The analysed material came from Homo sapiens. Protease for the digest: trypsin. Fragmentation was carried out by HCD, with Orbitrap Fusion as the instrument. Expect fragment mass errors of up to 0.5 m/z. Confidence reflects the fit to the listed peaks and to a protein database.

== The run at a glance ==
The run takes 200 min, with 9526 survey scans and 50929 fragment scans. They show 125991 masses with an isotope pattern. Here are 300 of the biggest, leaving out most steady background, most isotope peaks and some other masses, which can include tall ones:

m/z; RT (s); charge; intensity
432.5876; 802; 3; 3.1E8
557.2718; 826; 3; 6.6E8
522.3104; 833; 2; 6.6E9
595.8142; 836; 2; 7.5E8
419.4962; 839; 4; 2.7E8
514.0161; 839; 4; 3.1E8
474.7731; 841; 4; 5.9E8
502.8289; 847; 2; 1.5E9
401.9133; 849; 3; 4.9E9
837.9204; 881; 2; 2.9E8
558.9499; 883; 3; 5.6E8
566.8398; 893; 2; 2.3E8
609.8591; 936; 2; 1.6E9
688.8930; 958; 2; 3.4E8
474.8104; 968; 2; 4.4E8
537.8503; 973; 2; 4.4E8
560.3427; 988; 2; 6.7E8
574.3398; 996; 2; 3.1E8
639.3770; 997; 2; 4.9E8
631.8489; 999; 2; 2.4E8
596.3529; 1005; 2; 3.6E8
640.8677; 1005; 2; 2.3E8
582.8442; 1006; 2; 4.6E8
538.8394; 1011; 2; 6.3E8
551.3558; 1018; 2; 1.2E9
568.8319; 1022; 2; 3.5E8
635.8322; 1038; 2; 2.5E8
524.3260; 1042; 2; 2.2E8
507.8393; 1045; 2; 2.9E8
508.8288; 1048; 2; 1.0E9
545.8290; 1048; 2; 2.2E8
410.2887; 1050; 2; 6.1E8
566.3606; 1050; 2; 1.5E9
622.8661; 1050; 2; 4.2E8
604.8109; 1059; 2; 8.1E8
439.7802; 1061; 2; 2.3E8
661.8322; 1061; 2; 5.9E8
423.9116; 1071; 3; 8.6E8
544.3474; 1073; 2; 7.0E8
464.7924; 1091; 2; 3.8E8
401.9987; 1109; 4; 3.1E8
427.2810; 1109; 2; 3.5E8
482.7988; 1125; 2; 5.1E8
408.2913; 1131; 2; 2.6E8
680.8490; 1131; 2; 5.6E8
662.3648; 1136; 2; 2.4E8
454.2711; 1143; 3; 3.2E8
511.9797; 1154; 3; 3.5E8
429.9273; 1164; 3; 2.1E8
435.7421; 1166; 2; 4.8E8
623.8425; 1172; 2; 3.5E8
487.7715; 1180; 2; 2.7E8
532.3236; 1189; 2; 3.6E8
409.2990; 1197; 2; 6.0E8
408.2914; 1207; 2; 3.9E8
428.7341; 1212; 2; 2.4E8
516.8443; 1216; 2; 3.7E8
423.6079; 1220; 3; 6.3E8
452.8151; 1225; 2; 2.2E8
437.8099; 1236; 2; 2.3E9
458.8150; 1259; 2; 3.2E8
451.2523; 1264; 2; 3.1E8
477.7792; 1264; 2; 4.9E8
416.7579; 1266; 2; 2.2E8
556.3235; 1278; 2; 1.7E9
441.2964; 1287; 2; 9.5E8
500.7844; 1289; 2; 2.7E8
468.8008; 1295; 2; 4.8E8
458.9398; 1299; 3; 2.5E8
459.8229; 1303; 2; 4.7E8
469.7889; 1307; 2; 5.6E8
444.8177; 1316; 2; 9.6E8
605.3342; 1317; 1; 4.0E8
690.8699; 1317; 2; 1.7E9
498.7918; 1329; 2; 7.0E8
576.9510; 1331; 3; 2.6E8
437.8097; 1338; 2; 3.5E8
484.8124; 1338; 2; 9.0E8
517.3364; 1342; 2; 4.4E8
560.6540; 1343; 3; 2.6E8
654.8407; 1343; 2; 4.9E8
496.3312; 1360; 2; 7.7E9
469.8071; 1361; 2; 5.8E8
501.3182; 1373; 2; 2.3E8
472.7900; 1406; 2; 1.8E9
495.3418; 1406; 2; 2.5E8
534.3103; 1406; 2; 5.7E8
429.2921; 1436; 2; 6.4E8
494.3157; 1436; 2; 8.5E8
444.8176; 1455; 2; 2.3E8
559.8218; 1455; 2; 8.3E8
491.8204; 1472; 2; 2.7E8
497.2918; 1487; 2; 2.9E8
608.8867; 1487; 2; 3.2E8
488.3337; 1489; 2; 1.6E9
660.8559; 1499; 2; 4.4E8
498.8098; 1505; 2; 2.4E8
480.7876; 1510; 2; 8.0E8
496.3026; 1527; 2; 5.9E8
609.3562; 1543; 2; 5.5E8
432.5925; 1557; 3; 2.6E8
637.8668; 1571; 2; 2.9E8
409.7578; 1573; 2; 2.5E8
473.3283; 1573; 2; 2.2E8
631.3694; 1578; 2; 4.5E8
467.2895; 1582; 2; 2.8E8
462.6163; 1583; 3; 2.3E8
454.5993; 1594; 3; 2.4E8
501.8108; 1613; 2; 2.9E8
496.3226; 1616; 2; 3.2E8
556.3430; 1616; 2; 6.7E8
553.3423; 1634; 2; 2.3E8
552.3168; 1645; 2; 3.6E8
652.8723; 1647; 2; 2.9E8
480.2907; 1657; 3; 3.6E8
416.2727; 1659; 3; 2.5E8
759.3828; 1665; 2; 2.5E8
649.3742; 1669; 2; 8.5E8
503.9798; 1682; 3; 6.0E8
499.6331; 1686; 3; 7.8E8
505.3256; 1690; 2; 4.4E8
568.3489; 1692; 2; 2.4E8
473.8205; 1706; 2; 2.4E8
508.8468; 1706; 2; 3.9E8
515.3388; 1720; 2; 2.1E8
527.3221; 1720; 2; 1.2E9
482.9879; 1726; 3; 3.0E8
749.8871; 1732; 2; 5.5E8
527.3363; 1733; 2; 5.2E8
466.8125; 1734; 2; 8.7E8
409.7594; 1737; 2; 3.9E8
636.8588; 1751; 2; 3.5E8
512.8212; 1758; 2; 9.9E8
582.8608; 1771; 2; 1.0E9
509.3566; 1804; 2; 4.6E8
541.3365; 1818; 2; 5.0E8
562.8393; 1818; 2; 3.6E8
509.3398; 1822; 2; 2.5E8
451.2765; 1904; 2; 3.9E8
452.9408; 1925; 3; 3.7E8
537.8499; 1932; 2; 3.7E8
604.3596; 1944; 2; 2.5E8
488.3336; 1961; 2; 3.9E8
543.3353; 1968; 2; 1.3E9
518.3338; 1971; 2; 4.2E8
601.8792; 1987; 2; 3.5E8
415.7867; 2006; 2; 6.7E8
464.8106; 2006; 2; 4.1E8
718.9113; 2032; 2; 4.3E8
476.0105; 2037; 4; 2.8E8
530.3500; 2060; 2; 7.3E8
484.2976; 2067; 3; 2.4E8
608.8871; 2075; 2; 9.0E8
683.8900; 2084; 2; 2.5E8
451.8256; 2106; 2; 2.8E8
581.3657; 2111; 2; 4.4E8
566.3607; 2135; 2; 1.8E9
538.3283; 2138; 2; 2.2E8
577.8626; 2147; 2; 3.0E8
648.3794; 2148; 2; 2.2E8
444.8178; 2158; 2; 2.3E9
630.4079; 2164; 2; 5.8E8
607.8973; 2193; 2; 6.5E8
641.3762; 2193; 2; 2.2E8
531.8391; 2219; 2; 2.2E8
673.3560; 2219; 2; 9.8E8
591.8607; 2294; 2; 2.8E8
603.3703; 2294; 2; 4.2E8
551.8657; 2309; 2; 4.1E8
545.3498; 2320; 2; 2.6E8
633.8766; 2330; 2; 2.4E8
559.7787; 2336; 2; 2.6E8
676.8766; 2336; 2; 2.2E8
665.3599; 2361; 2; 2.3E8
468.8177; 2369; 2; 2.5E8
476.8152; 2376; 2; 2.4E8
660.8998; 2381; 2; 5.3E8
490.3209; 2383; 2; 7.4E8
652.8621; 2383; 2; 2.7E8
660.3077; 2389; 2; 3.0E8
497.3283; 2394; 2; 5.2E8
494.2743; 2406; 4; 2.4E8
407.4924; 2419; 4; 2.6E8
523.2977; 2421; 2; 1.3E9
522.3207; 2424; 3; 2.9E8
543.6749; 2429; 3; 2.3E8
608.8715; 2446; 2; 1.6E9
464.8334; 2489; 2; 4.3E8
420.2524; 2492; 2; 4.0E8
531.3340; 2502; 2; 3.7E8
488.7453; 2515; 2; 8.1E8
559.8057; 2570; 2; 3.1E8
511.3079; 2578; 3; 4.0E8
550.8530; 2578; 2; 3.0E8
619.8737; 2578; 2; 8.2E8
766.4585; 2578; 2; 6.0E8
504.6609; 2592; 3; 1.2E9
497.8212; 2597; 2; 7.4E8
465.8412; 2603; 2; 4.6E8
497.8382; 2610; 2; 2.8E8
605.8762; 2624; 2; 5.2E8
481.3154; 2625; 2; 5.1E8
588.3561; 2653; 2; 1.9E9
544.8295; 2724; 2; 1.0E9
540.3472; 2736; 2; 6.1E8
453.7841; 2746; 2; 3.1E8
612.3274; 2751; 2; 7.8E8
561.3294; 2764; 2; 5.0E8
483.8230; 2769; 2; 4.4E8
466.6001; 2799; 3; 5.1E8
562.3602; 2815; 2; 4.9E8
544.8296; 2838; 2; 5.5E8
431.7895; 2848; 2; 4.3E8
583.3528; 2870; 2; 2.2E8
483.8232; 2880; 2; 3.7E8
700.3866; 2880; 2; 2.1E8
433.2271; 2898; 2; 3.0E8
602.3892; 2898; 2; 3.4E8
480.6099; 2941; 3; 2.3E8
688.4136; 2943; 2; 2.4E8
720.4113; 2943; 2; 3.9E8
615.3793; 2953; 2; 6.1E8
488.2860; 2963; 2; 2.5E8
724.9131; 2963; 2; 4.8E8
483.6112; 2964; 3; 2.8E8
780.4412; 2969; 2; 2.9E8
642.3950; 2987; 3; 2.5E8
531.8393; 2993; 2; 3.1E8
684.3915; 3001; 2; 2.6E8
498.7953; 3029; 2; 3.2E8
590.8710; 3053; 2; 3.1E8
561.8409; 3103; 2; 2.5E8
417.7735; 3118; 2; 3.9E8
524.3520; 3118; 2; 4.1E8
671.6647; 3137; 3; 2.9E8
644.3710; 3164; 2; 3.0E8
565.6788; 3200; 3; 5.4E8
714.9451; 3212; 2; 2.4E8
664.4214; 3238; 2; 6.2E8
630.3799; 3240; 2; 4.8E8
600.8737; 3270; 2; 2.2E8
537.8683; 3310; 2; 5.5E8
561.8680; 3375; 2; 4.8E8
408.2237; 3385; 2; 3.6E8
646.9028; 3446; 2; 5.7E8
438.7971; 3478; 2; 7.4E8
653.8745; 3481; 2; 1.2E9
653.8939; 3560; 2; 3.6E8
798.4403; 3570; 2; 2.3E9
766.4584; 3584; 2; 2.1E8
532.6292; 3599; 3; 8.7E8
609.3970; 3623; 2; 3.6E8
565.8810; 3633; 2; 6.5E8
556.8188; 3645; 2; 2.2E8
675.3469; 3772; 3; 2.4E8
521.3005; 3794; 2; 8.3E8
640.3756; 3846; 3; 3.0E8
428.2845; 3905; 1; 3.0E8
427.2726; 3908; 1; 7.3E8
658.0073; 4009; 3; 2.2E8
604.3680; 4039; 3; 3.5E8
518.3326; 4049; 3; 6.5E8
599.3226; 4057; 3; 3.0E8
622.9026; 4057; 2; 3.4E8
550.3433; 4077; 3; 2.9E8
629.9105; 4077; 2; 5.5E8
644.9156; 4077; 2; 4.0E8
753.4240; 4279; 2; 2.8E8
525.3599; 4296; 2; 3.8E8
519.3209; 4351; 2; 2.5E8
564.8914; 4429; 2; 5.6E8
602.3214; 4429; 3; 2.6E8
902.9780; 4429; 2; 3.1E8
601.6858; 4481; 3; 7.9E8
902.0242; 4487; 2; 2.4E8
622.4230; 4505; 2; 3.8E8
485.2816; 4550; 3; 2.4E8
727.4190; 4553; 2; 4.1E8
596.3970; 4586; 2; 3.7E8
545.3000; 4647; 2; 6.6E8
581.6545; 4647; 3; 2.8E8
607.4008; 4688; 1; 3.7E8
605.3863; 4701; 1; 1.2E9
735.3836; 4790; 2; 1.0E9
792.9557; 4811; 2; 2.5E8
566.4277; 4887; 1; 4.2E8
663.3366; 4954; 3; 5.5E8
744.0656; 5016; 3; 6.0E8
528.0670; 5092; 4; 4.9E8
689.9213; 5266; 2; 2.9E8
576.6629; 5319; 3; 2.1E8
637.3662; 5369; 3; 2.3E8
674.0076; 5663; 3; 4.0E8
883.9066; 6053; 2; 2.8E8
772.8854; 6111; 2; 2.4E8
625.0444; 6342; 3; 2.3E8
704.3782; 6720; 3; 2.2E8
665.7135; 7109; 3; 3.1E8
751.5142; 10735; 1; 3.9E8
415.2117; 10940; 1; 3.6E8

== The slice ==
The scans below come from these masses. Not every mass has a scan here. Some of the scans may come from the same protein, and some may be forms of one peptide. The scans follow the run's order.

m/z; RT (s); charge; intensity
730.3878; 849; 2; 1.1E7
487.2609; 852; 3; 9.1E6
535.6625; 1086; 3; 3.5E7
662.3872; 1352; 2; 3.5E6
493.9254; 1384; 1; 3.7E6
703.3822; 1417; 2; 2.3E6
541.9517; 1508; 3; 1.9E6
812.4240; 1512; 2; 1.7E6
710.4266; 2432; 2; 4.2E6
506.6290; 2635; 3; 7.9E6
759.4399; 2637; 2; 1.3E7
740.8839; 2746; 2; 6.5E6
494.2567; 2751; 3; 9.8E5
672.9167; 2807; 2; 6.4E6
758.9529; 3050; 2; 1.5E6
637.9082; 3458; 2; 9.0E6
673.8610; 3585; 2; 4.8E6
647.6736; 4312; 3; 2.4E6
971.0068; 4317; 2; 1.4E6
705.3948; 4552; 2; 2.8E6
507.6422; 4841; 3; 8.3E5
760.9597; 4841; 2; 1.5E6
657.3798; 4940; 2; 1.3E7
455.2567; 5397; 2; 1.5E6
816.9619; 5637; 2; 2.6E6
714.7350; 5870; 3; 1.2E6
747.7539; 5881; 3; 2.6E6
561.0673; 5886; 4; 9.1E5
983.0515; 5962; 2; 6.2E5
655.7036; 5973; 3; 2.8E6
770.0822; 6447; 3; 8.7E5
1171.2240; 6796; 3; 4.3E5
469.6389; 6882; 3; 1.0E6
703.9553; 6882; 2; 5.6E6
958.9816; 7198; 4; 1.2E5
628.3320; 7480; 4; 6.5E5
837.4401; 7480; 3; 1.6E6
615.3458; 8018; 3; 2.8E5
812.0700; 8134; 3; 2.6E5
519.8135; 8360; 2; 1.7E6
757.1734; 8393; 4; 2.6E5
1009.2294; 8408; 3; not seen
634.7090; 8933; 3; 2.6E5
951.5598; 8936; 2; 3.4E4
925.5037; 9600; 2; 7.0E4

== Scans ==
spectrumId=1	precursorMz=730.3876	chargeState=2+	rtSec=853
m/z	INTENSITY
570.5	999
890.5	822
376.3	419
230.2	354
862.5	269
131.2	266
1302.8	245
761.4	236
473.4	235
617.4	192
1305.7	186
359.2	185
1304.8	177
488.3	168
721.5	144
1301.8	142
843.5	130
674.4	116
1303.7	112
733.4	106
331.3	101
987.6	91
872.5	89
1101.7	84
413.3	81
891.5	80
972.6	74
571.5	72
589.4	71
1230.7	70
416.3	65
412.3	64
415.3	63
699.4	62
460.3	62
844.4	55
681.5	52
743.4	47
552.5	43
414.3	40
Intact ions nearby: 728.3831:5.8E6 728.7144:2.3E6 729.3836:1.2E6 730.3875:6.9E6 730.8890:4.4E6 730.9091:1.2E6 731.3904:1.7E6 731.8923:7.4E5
Assigned peaks:
y3	570.5
b6	890.5
y1	376.3
a6	862.5
b5	761.4
y2	473.4
b3	617.4
b1	359.2
b2	488.3
precursor-H2O(2+)	721.5
y6	843.5
b4	674.4
a5	733.4
a1	331.3
b7	987.6
b6-H2O	872.5
y8	1101.7
y6-H2O(2+)	413.3
b6 isotope	891.5
y7	972.6
y3 isotope	571.5
a3	589.4
y4	699.4
a2	460.3
y6 isotope	844.4
y4-H2O	681.5
b5-H2O	743.4
y3-H2O	552.5
Call: [TMT6plex]-EEEGSEPPK[TMT6plex]
ID confidence: firm, 99%

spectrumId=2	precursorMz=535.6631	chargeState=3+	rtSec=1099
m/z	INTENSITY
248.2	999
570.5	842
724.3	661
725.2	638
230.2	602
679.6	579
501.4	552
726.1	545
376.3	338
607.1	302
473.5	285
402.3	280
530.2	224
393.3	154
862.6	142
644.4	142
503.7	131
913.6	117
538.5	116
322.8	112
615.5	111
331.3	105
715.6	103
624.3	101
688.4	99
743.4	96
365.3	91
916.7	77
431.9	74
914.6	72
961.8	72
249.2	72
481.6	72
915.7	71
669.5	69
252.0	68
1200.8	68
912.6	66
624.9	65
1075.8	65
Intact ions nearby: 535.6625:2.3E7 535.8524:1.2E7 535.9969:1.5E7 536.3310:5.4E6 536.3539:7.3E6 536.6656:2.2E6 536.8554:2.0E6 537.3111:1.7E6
Assigned peaks:
y4	501.4
y3	402.3
b4	862.6
y5	615.5
y2	331.3
y6	743.4
b4(2+)	431.9
Call: [TMT6plex]-K[TMT6plex]FGAQNVARR
ID confidence: fair, 75%
Lower-ranked matches: [TMT6plex]-QK[TMT6plex]FHTEK[TMT6plex], speculative, 20%

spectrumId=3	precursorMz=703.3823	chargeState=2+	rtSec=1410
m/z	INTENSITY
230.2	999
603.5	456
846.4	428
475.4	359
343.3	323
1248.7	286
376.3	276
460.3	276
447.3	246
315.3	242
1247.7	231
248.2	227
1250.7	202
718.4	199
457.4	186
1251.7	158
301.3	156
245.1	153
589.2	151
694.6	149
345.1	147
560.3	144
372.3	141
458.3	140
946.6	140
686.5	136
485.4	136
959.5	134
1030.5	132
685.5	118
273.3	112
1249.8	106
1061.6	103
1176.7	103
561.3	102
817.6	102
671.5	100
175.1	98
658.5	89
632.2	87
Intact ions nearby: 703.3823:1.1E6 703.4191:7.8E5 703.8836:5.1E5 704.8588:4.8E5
Assigned peaks:
b5	846.4
y1	376.3
b2	460.3
y2	447.3
b4	718.4
b3	589.2
precursor-H2O(2+)	694.6
b1	345.1
y3	560.3
y6	946.6
b6	959.5
b7	1030.5
y7	1061.6
y5	817.6
y4-NH3	671.5
Call: [TMT6plex]-DDEEQIAK[TMT6plex]
ID confidence: firm, 99%

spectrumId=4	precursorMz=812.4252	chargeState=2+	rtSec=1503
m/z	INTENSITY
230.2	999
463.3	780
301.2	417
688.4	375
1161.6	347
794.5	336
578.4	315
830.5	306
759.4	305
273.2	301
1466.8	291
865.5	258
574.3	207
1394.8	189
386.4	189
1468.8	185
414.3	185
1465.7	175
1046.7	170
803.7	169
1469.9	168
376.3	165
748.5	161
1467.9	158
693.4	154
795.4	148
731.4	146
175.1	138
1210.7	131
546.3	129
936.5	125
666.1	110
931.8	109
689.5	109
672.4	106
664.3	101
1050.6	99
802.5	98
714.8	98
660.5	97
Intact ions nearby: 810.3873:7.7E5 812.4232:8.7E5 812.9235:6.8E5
Assigned peaks:
y2	463.3
b1	301.2
b4	688.4
b9	1161.6
y5	794.5
y3	578.4
b6	830.5
b5	759.4
a1	273.2
y6	865.5
b3	574.3
a2	386.4
b2	414.3
b8	1046.7
precursor-H2O(2+)	803.7
y1	376.3
y4	693.4
y5 isotope	795.4
a5	731.4
y9	1210.7
a3	546.3
y7	936.5
b4 isotope	689.5
y8	1050.6
a6	802.5
a4	660.5
Call: [TMT6plex]-ALC[Carbamidomethyl]NAATDDSK[TMT6plex]
ID confidence: firm, 99%

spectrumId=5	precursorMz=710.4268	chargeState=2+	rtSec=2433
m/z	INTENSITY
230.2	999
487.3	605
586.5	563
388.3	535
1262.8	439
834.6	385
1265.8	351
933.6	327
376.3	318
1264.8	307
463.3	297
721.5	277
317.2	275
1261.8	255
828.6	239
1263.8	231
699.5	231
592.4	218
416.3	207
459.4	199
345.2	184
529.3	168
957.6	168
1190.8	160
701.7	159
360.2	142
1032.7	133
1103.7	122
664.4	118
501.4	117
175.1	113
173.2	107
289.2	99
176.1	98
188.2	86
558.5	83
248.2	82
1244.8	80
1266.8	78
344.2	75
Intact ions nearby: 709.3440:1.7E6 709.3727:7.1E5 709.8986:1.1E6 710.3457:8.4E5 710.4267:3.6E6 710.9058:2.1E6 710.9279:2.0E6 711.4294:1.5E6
Assigned peaks:
b3	487.3
b4	586.5
b2	388.3
y5	834.6
y6	933.6
y1	376.3
y2	463.3
y4	721.5
b1	317.2
b6	828.6
b5	699.5
y3	592.4
a3	459.4
b7	957.6
precursor-H2O(2+)	701.7
a2	360.2
y7	1032.7
y8	1103.7
a1	289.2
a4	558.5
Call: [TMT6plex]-SAVVLEESK[TMT6plex]
ID confidence: firm, 99%

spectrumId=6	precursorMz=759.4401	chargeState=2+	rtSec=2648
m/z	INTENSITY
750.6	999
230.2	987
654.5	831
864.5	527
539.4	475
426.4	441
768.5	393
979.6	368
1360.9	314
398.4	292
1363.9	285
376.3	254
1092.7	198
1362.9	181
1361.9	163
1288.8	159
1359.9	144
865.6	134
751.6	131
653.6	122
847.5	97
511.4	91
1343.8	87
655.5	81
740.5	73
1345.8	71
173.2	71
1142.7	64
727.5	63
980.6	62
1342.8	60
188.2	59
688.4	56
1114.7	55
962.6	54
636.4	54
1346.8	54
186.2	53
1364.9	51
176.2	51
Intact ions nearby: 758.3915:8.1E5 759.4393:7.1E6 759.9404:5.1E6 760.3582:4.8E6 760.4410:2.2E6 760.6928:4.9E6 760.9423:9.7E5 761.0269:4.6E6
Assigned peaks:
b4	654.5
y5	864.5
y2 or b3	539.4
b2	426.4
b5	768.5
y6	979.6
a2	398.4
y1	376.3
y7	1092.7
b6	865.6
y3	653.6
y5-NH3 or b6-H2O	847.5
a3	511.4
b4 isotope	655.5
a5	740.5
b8	1142.7
y6 isotope	980.6
a8	1114.7
Call: [TMT6plex]-PVIDNPNYK[TMT6plex]
ID confidence: firm, 99%

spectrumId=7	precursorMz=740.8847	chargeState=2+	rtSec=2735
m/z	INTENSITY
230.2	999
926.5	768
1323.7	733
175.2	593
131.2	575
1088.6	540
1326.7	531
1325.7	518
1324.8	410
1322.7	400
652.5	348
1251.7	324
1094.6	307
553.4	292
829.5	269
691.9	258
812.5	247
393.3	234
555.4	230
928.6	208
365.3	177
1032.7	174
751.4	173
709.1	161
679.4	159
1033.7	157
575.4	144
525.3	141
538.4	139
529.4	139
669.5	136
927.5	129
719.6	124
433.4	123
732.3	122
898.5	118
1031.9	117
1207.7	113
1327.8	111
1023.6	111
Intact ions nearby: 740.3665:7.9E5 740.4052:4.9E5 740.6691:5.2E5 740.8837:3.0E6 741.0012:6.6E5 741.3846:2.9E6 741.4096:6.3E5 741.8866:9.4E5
Assigned peaks:
b5	926.5
y1	175.2
y9	1088.6
b3	652.5
b7	1094.6
b2	553.4
y7	829.5
b4	812.5
b1	393.3
y5	555.4
y8	928.6
a1	365.3
a2	525.3
y5-NH3	538.4
y6	669.5
b5 isotope	927.5
precursor-H2O(2+)	732.3
b8	1207.7
b6	1023.6
Call: [TMT6plex]-YC[Carbamidomethyl]VC[Carbamidomethyl]NPALVR
ID confidence: firm, 99%

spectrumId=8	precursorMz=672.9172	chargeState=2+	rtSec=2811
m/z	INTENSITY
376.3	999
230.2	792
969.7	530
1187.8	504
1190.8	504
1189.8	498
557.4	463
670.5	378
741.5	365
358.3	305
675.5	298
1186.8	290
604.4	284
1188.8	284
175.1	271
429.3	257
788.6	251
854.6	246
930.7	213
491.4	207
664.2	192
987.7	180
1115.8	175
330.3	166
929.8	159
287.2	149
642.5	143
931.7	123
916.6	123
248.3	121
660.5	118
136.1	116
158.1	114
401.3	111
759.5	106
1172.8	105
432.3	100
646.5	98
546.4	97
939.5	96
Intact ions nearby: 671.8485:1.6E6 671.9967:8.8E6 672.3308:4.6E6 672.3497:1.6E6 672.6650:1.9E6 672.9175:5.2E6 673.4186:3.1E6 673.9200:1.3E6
Assigned peaks:
y1	376.3
b8	969.7
b4	557.4
b5	670.5
b6	741.5
b2	358.3
y4	675.5
y3	604.4
b3	429.3
y5	788.6
b7	854.6
y2	491.4
precursor-H2O(2+)	664.2
y7	987.7
a2	330.3
b1	287.2
y6	916.6
a3	401.3
Call: [TMT6plex]-GAAQLALDK[TMT6plex]
ID confidence: firm, 99%

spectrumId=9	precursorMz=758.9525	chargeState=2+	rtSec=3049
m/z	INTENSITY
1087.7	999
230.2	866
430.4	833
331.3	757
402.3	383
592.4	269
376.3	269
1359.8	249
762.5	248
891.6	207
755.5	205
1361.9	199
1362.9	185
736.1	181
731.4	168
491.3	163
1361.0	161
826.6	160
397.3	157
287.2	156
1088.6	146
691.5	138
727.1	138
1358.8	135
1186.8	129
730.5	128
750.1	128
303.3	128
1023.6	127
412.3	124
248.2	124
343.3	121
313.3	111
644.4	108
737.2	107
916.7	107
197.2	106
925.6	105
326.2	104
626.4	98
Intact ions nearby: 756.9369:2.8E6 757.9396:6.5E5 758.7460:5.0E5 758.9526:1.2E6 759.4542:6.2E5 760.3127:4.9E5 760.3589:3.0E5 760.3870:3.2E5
Assigned peaks: nothing assigned
Call: unknown

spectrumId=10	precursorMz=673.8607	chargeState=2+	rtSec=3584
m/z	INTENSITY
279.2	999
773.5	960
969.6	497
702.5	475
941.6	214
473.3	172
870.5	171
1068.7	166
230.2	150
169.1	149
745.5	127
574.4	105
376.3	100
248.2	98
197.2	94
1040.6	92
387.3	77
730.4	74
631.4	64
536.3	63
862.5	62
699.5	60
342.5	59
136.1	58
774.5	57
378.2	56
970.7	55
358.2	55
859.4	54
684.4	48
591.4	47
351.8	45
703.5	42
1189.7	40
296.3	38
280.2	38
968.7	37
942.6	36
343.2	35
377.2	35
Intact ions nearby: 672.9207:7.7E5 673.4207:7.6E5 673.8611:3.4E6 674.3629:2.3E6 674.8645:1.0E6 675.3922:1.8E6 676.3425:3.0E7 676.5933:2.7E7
Assigned peaks:
y2	279.2
y7	773.5
b7	969.6
b4	702.5
a7	941.6
b2	473.3
b6	870.5
b8	1068.7
a5	745.5
b3 or y5	574.4
a8	1040.6
immonium Y	136.1
y7 isotope	774.5
y3	378.2
b7 isotope	970.7
b1	358.2
b4-H2O	684.4
b4 isotope	703.5
Call: [TMT6plex]-QDTQAPVVPY
ID confidence: firm, 98%

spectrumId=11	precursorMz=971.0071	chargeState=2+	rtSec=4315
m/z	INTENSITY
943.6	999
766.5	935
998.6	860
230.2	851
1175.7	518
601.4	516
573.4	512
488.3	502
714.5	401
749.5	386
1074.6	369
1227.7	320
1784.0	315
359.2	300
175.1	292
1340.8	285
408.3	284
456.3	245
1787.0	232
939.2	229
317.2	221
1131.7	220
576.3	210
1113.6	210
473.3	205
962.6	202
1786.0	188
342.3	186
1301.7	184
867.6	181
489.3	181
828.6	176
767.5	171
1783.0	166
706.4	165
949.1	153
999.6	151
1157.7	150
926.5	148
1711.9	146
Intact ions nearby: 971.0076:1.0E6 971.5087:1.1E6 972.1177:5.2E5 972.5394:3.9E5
Assigned peaks:
b7	943.6
y7	766.5
y9	998.6
b9	1175.7
b4	601.4
a4	573.4
b3	488.3
b5	714.5
y7-NH3	749.5
b8	1074.6
y11	1227.7
y3	359.2
y1	175.1
y12	1340.8
y4-NH3	456.3
b1	317.2
y10	1113.6
y4	473.3
y3-NH3	342.3
y8	867.6
b3 isotope	489.3
b6	828.6
y7 isotope	767.5
y9 isotope	999.6
b9-H2O	1157.7
b7-NH3	926.5
Call: [TMT6plex]-SGNLLNDMTPPVNPSR
ID confidence: firm, 99%

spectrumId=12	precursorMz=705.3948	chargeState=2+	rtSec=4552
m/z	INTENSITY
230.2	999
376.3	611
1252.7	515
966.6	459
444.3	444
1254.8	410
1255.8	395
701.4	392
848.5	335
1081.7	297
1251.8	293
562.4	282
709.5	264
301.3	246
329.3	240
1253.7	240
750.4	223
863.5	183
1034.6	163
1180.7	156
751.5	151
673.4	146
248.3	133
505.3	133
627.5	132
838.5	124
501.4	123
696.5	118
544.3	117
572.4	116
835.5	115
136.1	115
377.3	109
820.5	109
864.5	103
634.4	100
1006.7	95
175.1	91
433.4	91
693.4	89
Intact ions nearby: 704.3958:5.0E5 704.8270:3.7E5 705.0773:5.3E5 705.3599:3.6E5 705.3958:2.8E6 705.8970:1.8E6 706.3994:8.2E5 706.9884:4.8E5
Assigned peaks:
y1	376.3
y6	966.6
b2	444.3
b5	701.4
b6	848.5
y7	1081.7
y2	562.4
y3	709.5
a1	301.3
b1	329.3
b7	1034.6
a5	673.4
y4	838.5
b3	501.4
precursor-H2O(2+)	696.5
y2-H2O or a4	544.3
b4	572.4
y1 isotope	377.3
y4-H2O or a6	820.5
Call: [TMT6plex]-VDGAEFWK[TMT6plex]
ID confidence: firm, 99%

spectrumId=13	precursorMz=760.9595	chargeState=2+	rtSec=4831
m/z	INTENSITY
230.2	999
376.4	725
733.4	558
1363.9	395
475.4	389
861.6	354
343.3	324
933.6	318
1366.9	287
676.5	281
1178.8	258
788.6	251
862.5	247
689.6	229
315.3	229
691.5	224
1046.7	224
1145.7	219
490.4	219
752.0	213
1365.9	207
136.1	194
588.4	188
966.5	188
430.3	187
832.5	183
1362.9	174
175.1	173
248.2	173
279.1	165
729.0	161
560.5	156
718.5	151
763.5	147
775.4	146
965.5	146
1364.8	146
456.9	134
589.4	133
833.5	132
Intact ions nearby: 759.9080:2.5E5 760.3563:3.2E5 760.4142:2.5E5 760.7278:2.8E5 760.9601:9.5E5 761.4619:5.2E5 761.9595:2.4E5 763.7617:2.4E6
Assigned peaks:
y1	376.4
b5	733.4
y2	475.4
b1	343.3
b7	933.6
y9	1178.8
y5	788.6
y4	689.6
a1	315.3
b8	1046.7
b9	1145.7
precursor-H2O(2+)	752.0
y3	588.4
b2	430.3
b6	832.5
Call: [TMT6plex]-LSGMDVTIVK[TMT6plex]
ID confidence: firm, 99%

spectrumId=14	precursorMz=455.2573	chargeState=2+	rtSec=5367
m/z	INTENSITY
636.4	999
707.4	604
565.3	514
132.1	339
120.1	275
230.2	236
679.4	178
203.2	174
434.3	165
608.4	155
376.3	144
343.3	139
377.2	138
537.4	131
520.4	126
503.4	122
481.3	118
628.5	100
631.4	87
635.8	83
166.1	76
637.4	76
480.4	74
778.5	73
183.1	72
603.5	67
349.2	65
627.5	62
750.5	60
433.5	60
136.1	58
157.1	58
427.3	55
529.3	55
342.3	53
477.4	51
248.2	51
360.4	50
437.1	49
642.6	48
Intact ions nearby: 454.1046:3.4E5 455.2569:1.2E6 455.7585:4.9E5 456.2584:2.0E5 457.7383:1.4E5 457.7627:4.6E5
Assigned peaks:
b4	636.4
b5	707.4
b3	565.3
y1	132.1
immonium F	120.1
a5	679.4
y2	203.2
b2	434.3
a4	608.4
a3	537.4
b4 isotope	637.4
b6	778.5
a1	349.2
a6	750.5
Call: [TMT6plex]-FGMAAAL
ID confidence: firm, 99%

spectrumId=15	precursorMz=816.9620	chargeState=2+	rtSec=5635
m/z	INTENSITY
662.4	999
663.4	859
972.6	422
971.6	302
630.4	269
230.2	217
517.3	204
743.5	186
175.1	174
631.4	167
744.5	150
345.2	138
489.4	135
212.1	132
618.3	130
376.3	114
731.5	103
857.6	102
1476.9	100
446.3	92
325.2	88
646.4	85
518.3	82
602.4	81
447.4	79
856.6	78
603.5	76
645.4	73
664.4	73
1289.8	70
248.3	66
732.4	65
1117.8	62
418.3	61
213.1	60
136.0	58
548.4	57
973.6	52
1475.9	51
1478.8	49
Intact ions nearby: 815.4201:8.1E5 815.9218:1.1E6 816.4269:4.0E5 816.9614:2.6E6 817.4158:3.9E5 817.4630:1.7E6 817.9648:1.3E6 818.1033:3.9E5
Assigned peaks:
y5	662.4
b7	971.6
b4	630.4
b3	517.3
b5	743.5
y1	175.1
b1	345.2
a3	489.4
b2	446.3
b3 isotope	518.3
a4	602.4
b6	856.6
y5-NH3	645.4
a2	418.3
immonium Y	136.0
y4-NH3	548.4
Call: [TMT6plex]-DTALLLDPNIYR
ID confidence: firm, 99%

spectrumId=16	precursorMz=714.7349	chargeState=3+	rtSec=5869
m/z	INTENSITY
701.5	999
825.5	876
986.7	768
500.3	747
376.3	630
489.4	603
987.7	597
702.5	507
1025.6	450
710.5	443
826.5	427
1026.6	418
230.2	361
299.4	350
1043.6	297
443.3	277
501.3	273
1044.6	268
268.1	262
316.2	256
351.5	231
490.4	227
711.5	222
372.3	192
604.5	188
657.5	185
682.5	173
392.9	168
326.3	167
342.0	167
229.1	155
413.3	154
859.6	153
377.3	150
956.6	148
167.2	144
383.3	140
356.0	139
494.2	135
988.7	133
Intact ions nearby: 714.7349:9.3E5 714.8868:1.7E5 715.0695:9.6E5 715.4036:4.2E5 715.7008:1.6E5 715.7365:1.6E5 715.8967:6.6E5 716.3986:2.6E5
Assigned peaks:
y4	701.5
b7	825.5
y7	986.7
b4	500.3
y1	376.3
y2	489.4
y7 isotope	987.7
y4 isotope	702.5
b6	710.5
b7 isotope	826.5
b5(2+)	299.4
b9	1043.6
b3	443.3
b4 isotope	501.3
y4(2+)	351.5
y2 isotope	490.4
b6 isotope	711.5
b2	372.3
y3	604.5
a6	682.5
b7(2+)	413.3
y1 isotope	377.3
b8	956.6
b6(2+)	356.0
Call: [TMT6plex]-AAAGPLDMSLPSTPDIK[TMT6plex]
ID confidence: firm, 99%

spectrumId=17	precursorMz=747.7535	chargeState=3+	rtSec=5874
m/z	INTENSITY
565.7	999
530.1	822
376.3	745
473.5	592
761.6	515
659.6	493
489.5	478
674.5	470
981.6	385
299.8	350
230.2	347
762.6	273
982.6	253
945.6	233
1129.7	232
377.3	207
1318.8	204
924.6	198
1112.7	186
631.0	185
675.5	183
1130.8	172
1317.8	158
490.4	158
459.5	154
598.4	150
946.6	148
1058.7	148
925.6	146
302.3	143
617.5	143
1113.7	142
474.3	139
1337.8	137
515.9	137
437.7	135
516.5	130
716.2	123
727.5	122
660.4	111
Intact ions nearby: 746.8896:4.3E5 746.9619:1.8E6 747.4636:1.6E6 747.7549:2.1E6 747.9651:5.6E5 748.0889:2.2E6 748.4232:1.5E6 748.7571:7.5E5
Assigned peaks:
b8(2+)	565.7
b7(2+)	530.1
y1	376.3
b6(2+)	473.5
y5	761.6
b10(2+)	659.6
y2	489.5
y4	674.5
y7	981.6
b3(2+)	299.8
y5 isotope	762.6
y7 isotope	982.6
b6	945.6
b8	1129.7
y1 isotope	377.3
y6	924.6
y8	1112.7
b9(2+)	631.0
y4 isotope	675.5
b8 isotope	1130.8
b10	1317.8
y2 isotope	490.4
b3	598.4
b6 isotope	946.6
b7	1058.7
y6 isotope	925.6
y3	617.5
y8 isotope	1113.7
Call: [TMT6plex]-RPDLYALAMGYSGQLK[TMT6plex]
ID confidence: firm, 99%

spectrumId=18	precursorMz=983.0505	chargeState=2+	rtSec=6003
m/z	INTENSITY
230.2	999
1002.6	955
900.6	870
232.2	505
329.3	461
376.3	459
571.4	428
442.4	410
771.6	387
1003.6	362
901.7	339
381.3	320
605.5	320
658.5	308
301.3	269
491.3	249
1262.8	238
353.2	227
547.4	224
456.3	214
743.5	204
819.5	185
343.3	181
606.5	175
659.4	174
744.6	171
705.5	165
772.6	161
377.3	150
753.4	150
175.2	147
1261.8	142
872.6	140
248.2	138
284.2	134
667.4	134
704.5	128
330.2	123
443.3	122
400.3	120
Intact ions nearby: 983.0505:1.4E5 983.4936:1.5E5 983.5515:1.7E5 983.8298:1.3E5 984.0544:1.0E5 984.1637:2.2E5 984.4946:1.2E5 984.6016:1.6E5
Assigned peaks:
b8	1002.6
b1	329.3
y1	376.3
b2	442.4
b8 isotope	1003.6
b3	605.5
a1	301.3
y2	491.3
b5-H2O	743.5
y4	705.5
y1 isotope	377.3
y12-H2O(2+)	753.4
y10	1261.8
b4	704.5
b2 isotope	443.3
Call: [TMT6plex]-VLYVGGLAEEVDDK[TMT6plex]
ID confidence: firm, 99%

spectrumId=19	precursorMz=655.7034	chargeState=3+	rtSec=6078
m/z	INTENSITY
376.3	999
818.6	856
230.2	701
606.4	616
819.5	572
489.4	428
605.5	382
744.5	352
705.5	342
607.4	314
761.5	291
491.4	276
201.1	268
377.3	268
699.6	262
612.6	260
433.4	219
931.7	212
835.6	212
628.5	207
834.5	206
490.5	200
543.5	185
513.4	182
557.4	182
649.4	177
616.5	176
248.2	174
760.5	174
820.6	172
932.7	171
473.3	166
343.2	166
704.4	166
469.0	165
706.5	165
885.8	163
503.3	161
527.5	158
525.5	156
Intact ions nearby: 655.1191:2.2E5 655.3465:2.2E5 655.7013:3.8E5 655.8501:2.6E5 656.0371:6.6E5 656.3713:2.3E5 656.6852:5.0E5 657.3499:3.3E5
The same neutral mass as scan 18, in a different charge state. Shared peaks include scan 18's b3, b4, y1, y2 and y4.
Assigned peaks:
y1	376.3
b6	818.6
y3	606.4
b6 isotope	819.5
b3	605.5
y4	705.5
y3 isotope	607.4
b5	761.5
y2	491.4
y1 isotope	377.3
b7	931.7
y5	834.5
b9-H2O(2+)	557.4
y2-H2O	473.3
b4	704.4
y4 isotope	706.5
Call: [TMT6plex]-VLYVGGLAEEVDDK[TMT6plex]
ID confidence: firm, 99%

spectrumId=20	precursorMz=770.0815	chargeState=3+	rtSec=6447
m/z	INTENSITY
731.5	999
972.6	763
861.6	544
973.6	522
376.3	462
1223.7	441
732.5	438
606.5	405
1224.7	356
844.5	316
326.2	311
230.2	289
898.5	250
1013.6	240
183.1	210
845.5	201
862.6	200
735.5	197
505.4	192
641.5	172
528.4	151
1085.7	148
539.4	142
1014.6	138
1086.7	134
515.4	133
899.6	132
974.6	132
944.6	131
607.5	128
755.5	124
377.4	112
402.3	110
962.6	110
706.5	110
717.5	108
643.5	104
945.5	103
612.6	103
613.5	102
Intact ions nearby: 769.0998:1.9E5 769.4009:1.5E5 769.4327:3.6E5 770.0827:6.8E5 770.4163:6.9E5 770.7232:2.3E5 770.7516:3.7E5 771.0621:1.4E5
Assigned peaks:
b5	731.5
b7	972.6
b7 isotope	973.6
y1	376.3
y8	1223.7
b5 isotope	732.5
y3	606.5
y8 isotope	1224.7
b6	844.5
y5	898.5
y6	1013.6
b6 isotope	845.5
y4	735.5
y2	505.4
b8	1085.7
y6 isotope	1014.6
b3	515.4
y5 isotope	899.6
a7	944.6
y3 isotope	607.5
y1 isotope	377.4
b2	402.3
y4-H2O	717.5
y8(2+)	612.6
Call: [TMT6plex]-GDITDIQIPLDYETEK[TMT6plex]
ID confidence: firm, 99%

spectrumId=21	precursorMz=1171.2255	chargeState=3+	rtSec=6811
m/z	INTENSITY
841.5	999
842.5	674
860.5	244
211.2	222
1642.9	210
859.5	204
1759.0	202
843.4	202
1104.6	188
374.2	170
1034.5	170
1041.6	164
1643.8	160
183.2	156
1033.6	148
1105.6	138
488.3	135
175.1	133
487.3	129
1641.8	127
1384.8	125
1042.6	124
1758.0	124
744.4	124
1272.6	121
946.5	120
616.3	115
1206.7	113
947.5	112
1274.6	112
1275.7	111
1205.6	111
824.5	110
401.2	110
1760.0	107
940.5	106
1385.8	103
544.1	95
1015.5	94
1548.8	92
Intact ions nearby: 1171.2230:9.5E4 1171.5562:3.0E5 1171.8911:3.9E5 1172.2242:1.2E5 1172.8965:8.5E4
Assigned peaks:
y7	841.5
y7 isotope	842.5
y14-H2O	1642.9
b5	859.5
b8	1104.6
y9	1041.6
y14-H2O isotope	1643.8
b7	1033.6
b8 isotope	1105.6
y4	488.3
y1	175.1
b2	487.3
b13	1641.8
y9 isotope	1042.6
y15	1758.0
y6 or b4	744.4
b6	946.5
y5	616.3
b10-H2O or y23-H2O(2+)	1274.6
b9	1205.6
y7-NH3	824.5
y3	401.2
y8	940.5
b7-H2O	1015.5
Call: [TMT6plex]-EQQEDSSATSFSDLPLYLDDTVPQQSPER
ID confidence: firm, 99%

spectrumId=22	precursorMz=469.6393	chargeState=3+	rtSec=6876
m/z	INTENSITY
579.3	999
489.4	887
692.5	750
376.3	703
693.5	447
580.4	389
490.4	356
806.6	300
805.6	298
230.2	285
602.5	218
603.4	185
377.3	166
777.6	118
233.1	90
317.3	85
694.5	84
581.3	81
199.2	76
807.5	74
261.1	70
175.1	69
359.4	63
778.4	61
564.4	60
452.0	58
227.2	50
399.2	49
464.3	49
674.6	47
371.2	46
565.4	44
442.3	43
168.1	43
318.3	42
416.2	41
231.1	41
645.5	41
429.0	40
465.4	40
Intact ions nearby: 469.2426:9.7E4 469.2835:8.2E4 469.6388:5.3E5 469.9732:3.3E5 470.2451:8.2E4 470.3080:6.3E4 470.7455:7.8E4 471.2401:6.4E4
Assigned peaks:
b3	579.3
y2	489.4
b4	692.5
y1	376.3
b3 isotope	580.4
y2 isotope	490.4
b5	805.6
y3	602.5
y1 isotope	377.3
a5	777.6
b1	317.3
b2	464.3
Call: [TMT6plex]-SFDLLILK[TMT6plex]
ID confidence: firm, 99%

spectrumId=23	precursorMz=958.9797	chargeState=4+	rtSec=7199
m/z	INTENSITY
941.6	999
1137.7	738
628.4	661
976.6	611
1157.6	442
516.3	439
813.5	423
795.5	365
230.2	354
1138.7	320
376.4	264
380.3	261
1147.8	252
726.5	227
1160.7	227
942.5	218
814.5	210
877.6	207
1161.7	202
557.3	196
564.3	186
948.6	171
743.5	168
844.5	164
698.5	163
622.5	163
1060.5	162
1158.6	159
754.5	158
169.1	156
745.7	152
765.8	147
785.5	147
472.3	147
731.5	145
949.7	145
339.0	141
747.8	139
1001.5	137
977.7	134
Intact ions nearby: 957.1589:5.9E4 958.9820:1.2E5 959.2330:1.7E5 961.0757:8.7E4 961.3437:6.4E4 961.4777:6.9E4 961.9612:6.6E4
Assigned peaks:
y9	941.6
y11	1137.7
y6	628.4
b8	976.6
b4	516.3
b7	813.5
b7-H2O	795.5
y11 isotope	1138.7
y22(2+)	1147.8
b6	726.5
b10	1160.7
y9 isotope	942.5
b7 isotope	814.5
b10 isotope	1161.7
y5	557.3
a8	948.6
y7	743.5
y8	844.5
b8 isotope	977.7
Call: [TMT6plex]-GGATPLSYPSPGPQPPGPSWTATFDPVPTDAPTSPR
ID confidence: good, 90%

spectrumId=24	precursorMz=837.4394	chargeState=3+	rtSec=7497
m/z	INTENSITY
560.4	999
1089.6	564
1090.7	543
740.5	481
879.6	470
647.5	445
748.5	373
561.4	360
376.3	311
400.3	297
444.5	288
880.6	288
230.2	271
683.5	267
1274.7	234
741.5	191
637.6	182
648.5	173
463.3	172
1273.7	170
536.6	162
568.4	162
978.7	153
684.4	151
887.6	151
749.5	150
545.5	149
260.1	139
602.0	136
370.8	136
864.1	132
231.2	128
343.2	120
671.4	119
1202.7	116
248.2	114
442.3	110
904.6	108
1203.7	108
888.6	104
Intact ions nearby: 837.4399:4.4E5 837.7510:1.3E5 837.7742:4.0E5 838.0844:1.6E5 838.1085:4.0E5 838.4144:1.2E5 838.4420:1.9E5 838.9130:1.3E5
Assigned peaks:
y3	560.4
b9	1089.6
b6	740.5
y6	879.6
y4	647.5
y5	748.5
y3 isotope	561.4
y1	376.3
b2	400.3
b7(2+)	444.5
y6 isotope	880.6
b5	683.5
b6 isotope	741.5
b11(2+)	637.6
y4 isotope	648.5
y2	463.3
b11	1273.7
b4	568.4
y7	978.7
b5 isotope	684.4
b7	887.6
y5 isotope	749.5
b10(2+)	602.0
b6(2+)	370.8
b10	1202.7
b10 isotope	1203.7
b7 isotope	888.6
Call: [TMT6plex]-VAPADGFSDLAMQVMTSPSK[TMT6plex]
ID confidence: firm, 99%

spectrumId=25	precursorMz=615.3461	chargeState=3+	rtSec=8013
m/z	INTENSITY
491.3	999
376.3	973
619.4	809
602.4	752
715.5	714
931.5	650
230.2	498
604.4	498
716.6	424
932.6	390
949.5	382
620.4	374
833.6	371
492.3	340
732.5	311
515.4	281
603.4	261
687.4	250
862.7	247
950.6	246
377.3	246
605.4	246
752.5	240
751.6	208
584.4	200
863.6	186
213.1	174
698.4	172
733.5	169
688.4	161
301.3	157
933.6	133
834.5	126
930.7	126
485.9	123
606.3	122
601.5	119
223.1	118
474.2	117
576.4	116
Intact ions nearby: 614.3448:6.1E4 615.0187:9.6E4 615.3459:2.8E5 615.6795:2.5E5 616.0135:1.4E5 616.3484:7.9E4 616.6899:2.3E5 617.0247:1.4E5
Assigned peaks:
y2	491.3
y1	376.3
y3	619.4
b4	602.4
b5	715.5
b7-H2O	931.5
b9-H2O(2+)	604.4
b5 isotope	716.6
b7-H2O isotope	932.6
b7	949.5
y3 isotope	620.4
y2 isotope	492.3
y4	732.5
b3	515.4
b4 isotope	603.4
a5	687.4
b6	862.7
b7 isotope	950.6
y1 isotope	377.3
b4-H2O	584.4
y4 isotope	733.5
y3-H2O	601.5
y2-NH3	474.2
Call: [TMT6plex]-GLDSLFSYLQDK[TMT6plex]
ID confidence: firm, 99%

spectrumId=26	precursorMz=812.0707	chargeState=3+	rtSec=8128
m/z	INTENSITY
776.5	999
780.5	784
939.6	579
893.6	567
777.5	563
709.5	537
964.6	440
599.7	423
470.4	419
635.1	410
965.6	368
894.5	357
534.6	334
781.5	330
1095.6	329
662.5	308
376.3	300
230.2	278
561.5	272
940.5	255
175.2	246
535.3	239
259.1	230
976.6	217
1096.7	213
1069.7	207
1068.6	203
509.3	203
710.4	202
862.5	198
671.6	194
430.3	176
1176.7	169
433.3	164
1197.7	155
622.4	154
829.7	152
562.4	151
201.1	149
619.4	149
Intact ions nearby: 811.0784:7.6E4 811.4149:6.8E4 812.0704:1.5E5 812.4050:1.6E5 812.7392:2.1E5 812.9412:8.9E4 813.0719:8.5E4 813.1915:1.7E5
Assigned peaks:
b5	776.5
y7	780.5
b6	939.6
y8	893.6
b5 isotope	777.5
y6	709.5
y9	964.6
b9(2+)	635.1
y8 isotope	894.5
y7 isotope	781.5
y10	1095.6
b4	662.5
b3	561.5
b6 isotope	940.5
y1	175.2
y10 isotope	1096.7
b7	1068.6
y4	509.3
y6 isotope	710.4
b2	430.3
b8	1197.7
y5	622.4
y12(2+)	619.4
Call: [TMT6plex]-VTMTNYEEAAMAIASLNGYR
ID confidence: firm, 99%

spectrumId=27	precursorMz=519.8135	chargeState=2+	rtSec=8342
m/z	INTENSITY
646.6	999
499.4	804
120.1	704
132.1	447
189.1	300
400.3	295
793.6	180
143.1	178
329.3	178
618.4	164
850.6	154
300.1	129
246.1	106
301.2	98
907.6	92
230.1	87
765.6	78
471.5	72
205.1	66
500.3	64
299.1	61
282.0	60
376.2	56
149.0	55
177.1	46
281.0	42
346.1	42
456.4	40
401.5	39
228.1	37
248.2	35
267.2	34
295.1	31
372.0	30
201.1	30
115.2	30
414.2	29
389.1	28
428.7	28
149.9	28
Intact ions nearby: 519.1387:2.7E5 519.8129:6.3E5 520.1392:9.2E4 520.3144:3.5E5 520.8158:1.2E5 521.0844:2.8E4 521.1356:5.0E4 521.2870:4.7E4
Assigned peaks:
b4	646.6
b3	499.4
immonium F	120.1
y1	132.1
y2	189.1
b2	400.3
b5	793.6
b1	329.3
a4	618.4
b6	850.6
y3	246.1
b7	907.6
a5	765.6
a3	471.5
b3 isotope	500.3
b2 isotope	401.5
y3-H2O	228.1
y1-NH3	115.2
Call: [TMT6plex]-VAVFFGGL
ID confidence: firm, 99%

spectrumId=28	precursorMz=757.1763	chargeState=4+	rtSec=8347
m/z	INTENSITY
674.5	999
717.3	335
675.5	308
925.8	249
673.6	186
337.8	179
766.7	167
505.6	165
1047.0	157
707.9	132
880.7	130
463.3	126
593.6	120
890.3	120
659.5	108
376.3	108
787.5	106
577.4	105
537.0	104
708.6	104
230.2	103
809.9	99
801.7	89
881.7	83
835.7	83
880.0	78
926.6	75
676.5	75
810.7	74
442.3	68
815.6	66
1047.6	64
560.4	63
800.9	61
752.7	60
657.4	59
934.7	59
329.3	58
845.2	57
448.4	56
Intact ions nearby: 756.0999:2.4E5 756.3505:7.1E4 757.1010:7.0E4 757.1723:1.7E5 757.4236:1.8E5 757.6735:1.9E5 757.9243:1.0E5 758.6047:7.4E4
Assigned peaks:
y4	674.5
b9(2+)	717.3
y4 isotope	675.5
b13(2+)	925.8
b8(2+)	673.6
y4(2+)	337.8
b10(2+)	766.7
b15(2+)	1047.0
y2	463.3
b7(2+)	593.6
b12(2+)	890.3
y1	376.3
y5	787.5
y3	577.4
b6(2+)	537.0
b11(2+)	809.9
b3	815.6
y3-NH3	560.4
b11-H2O(2+)	800.9
precursor-H2O(4+)	752.7
y4-NH3	657.4
y6	934.7
Call: [TMT6plex]-K[TMT6plex]LDSLGLC[Carbamidomethyl]SVSC[Carbamidomethyl]ALEFIPNSK[TMT6plex]
ID confidence: good, 90%

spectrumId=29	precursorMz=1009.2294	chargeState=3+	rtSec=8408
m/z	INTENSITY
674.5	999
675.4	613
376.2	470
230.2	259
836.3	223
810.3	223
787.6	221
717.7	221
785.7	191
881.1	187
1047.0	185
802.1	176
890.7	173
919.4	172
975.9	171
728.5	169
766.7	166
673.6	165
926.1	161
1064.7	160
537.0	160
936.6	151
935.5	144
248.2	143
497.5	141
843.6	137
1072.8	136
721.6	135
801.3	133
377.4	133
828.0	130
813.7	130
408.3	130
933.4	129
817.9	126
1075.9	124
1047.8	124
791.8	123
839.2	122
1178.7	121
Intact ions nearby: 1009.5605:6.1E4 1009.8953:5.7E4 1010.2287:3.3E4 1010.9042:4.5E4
The same neutral mass as scan 28, at another charge. The peaks in common include that scan's b6(2+), b8(2+), b10(2+), b11(2+), b15(2+), y1 and y4.
Assigned peaks:
y4	674.5
y1	376.2
b11(2+)	810.3
y5 or a3	787.6
b12-H2O(2+)	881.1
b15(2+)	1047.0
b10(2+)	766.7
b8(2+)	673.6
b6(2+)	537.0
b6	1072.8
b3(2+)	408.3
Call: [TMT6plex]-K[TMT6plex]LDSLGLC[Carbamidomethyl]SVSC[Carbamidomethyl]ALEFIPNSK[TMT6plex]
ID confidence: good, 90%

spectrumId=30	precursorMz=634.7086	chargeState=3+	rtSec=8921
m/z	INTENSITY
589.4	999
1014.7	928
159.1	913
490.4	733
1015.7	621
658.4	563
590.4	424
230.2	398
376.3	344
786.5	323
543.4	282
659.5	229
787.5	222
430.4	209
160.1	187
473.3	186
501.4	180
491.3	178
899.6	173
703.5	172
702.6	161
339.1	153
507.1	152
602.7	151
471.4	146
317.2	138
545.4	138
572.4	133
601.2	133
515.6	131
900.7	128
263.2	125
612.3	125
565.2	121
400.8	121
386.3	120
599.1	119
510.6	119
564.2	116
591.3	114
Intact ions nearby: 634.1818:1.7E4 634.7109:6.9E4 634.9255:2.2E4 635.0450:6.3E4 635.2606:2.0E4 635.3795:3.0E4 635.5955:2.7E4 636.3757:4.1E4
Assigned peaks:
y3	589.4
b7	1014.7
immonium W	159.1
y2	490.4
b7 isotope	1015.7
b4	658.4
y3 isotope	590.4
y1	376.3
b5	786.5
b3	543.4
b4 isotope	659.5
b2	430.4
y2-NH3	473.3
y2 isotope	491.3
b6	899.6
y4	702.6
b1	317.2
y3-NH3	572.4
b8(2+)	601.2
b6 isotope	900.7
Call: [TMT6plex]-SILDQLDWIVNK[TMT6plex]
ID confidence: firm, 99%

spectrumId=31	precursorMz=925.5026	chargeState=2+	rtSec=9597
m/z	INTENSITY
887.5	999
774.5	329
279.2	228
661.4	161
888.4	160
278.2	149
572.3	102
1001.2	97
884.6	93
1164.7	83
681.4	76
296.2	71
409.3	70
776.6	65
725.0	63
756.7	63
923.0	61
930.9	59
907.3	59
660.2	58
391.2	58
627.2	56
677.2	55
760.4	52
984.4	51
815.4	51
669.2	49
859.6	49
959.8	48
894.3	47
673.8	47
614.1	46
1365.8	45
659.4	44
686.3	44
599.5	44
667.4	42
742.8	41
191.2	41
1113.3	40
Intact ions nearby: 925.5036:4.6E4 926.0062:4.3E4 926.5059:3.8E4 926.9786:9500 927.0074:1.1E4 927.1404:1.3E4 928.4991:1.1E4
Assigned peaks:
b6	887.5
b5	774.5
y2	279.2
b4	661.4
b6 isotope	888.4
b9-H2O	1164.7
b7	984.4
a6	859.6
Call: [TMT6plex]-QMGDLLPPTIYIPY
ID confidence: fair, 75%

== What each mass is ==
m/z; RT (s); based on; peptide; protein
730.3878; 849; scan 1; [TMT6plex]-EEEGSEPPK[TMT6plex]; PPIE
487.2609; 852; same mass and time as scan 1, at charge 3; [TMT6plex]-EEEGSEPPK[TMT6plex]; PPIE
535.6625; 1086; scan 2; [TMT6plex]-K[TMT6plex]FGAQNVARR (uncertain); -
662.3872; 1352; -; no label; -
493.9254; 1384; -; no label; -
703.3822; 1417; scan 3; [TMT6plex]-DDEEQIAK[TMT6plex]; ESF1
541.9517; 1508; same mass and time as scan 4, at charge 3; [TMT6plex]-ALC[Carbamidomethyl]NAATDDSK[TMT6plex]; CDYL2
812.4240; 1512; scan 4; [TMT6plex]-ALC[Carbamidomethyl]NAATDDSK[TMT6plex]; CDYL2
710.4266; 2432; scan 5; [TMT6plex]-SAVVLEESK[TMT6plex]; CDYL2
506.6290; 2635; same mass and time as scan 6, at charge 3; [TMT6plex]-PVIDNPNYK[TMT6plex]; CANX
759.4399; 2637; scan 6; [TMT6plex]-PVIDNPNYK[TMT6plex]; CANX
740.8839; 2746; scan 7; [TMT6plex]-YC[Carbamidomethyl]VC[Carbamidomethyl]NPALVR; IQSEC2
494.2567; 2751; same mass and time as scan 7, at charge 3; [TMT6plex]-YC[Carbamidomethyl]VC[Carbamidomethyl]NPALVR; IQSEC2
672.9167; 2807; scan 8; [TMT6plex]-GAAQLALDK[TMT6plex]; ACADVL
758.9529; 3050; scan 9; no label; -
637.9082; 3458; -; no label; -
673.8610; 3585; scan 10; [TMT6plex]-QDTQAPVVPY; NUP205
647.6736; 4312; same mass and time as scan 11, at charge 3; [TMT6plex]-SGNLLNDMTPPVNPSR; CANX
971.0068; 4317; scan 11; [TMT6plex]-SGNLLNDMTPPVNPSR; CANX
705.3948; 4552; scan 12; [TMT6plex]-VDGAEFWK[TMT6plex]; CHD1
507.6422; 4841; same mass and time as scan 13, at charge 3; [TMT6plex]-LSGMDVTIVK[TMT6plex]; AGK
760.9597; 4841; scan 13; [TMT6plex]-LSGMDVTIVK[TMT6plex]; AGK
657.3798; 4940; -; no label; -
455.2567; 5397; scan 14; [TMT6plex]-FGMAAAL; ACADVL
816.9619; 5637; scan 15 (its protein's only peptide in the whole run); [TMT6plex]-DTALLLDPNIYR; AEBP2 (rests on one peptide)
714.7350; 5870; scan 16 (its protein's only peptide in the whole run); [TMT6plex]-AAAGPLDMSLPSTPDIK[TMT6plex]; ATF7 (rests on one peptide)
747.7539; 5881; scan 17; [TMT6plex]-RPDLYALAMGYSGQLK[TMT6plex]; THOC2
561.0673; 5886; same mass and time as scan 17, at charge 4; [TMT6plex]-RPDLYALAMGYSGQLK[TMT6plex]; THOC2
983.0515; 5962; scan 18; [TMT6plex]-VLYVGGLAEEVDDK[TMT6plex]; PPIE
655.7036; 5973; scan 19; [TMT6plex]-VLYVGGLAEEVDDK[TMT6plex]; PPIE
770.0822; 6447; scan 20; [TMT6plex]-GDITDIQIPLDYETEK[TMT6plex]; PPIE
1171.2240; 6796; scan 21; [TMT6plex]-EQQEDSSATSFSDLPLYLDDTVPQQSPER; IQSEC2
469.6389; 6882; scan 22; [TMT6plex]-SFDLLILK[TMT6plex]; THOC2
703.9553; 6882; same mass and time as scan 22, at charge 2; [TMT6plex]-SFDLLILK[TMT6plex]; THOC2
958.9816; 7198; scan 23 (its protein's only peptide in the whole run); [TMT6plex]-GGATPLSYPSPGPQPPGPSWTATFDPVPTDAPTSPR; PPP6R1 (rests on one peptide)
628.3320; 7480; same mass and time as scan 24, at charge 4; [TMT6plex]-VAPADGFSDLAMQVMTSPSK[TMT6plex]; GLG1
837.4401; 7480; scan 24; [TMT6plex]-VAPADGFSDLAMQVMTSPSK[TMT6plex]; GLG1
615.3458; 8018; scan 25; [TMT6plex]-GLDSLFSYLQDK[TMT6plex]; CDYL2
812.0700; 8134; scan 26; [TMT6plex]-VTMTNYEEAAMAIASLNGYR; ELAVL1
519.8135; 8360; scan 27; [TMT6plex]-VAVFFGGL; DDX39B
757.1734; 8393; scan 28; [TMT6plex]-K[TMT6plex]LDSLGLC[Carbamidomethyl]SVSC[Carbamidomethyl]ALEFIPNSK[TMT6plex]; TACO1
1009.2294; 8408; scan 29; [TMT6plex]-K[TMT6plex]LDSLGLC[Carbamidomethyl]SVSC[Carbamidomethyl]ALEFIPNSK[TMT6plex]; TACO1
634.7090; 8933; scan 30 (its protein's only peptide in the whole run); [TMT6plex]-SILDQLDWIVNK[TMT6plex]; ORC2 (rests on one peptide)
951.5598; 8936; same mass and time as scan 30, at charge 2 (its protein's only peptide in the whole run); [TMT6plex]-SILDQLDWIVNK[TMT6plex]; ORC2 (rests on one peptide)
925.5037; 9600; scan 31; [TMT6plex]-QMGDLLPPTIYIPY (uncertain); NUP205, if the peptide is right

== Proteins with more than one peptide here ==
- Scans 1, 18, 19 and 20: 3 peptides of Peptidyl-prolyl cis-trans isomerase E (PPIE, Q9UNP9). These scans cover residues 7-20, 30-45 and 115-123 of its 301 residues.
- Scans 4, 5 and 25: 3 peptides of Chromodomain Y-like protein 2 (CDYL2, Q8N8U2). These scans cover residues 286-296, 452-460 and 491-502 of its 506 residues.
- Scans 6 and 11: 2 peptides of Calnexin (CANX, P27824). These scans cover residues 259-274 and 372-380 of its 592 residues.
- Scans 7 and 21: 2 peptides of IQ motif and SEC7 domain-containing protein 2 (IQSEC2, Q5JU85). These scans cover residues 503-531 and 864-873 of its 1488 residues.
- Scans 8 and 14: 2 peptides of Very long-chain specific acyl-CoA dehydrogenase, mitochondrial (ACADVL, P49748). These scans cover residues 43-51 and 342-348 of its 655 residues.
- Scans 17 and 22: 2 peptides of THO complex subunit 2 (THOC2, Q8NI27). These scans cover residues 673-680 and 1159-1174 of its 1593 residues.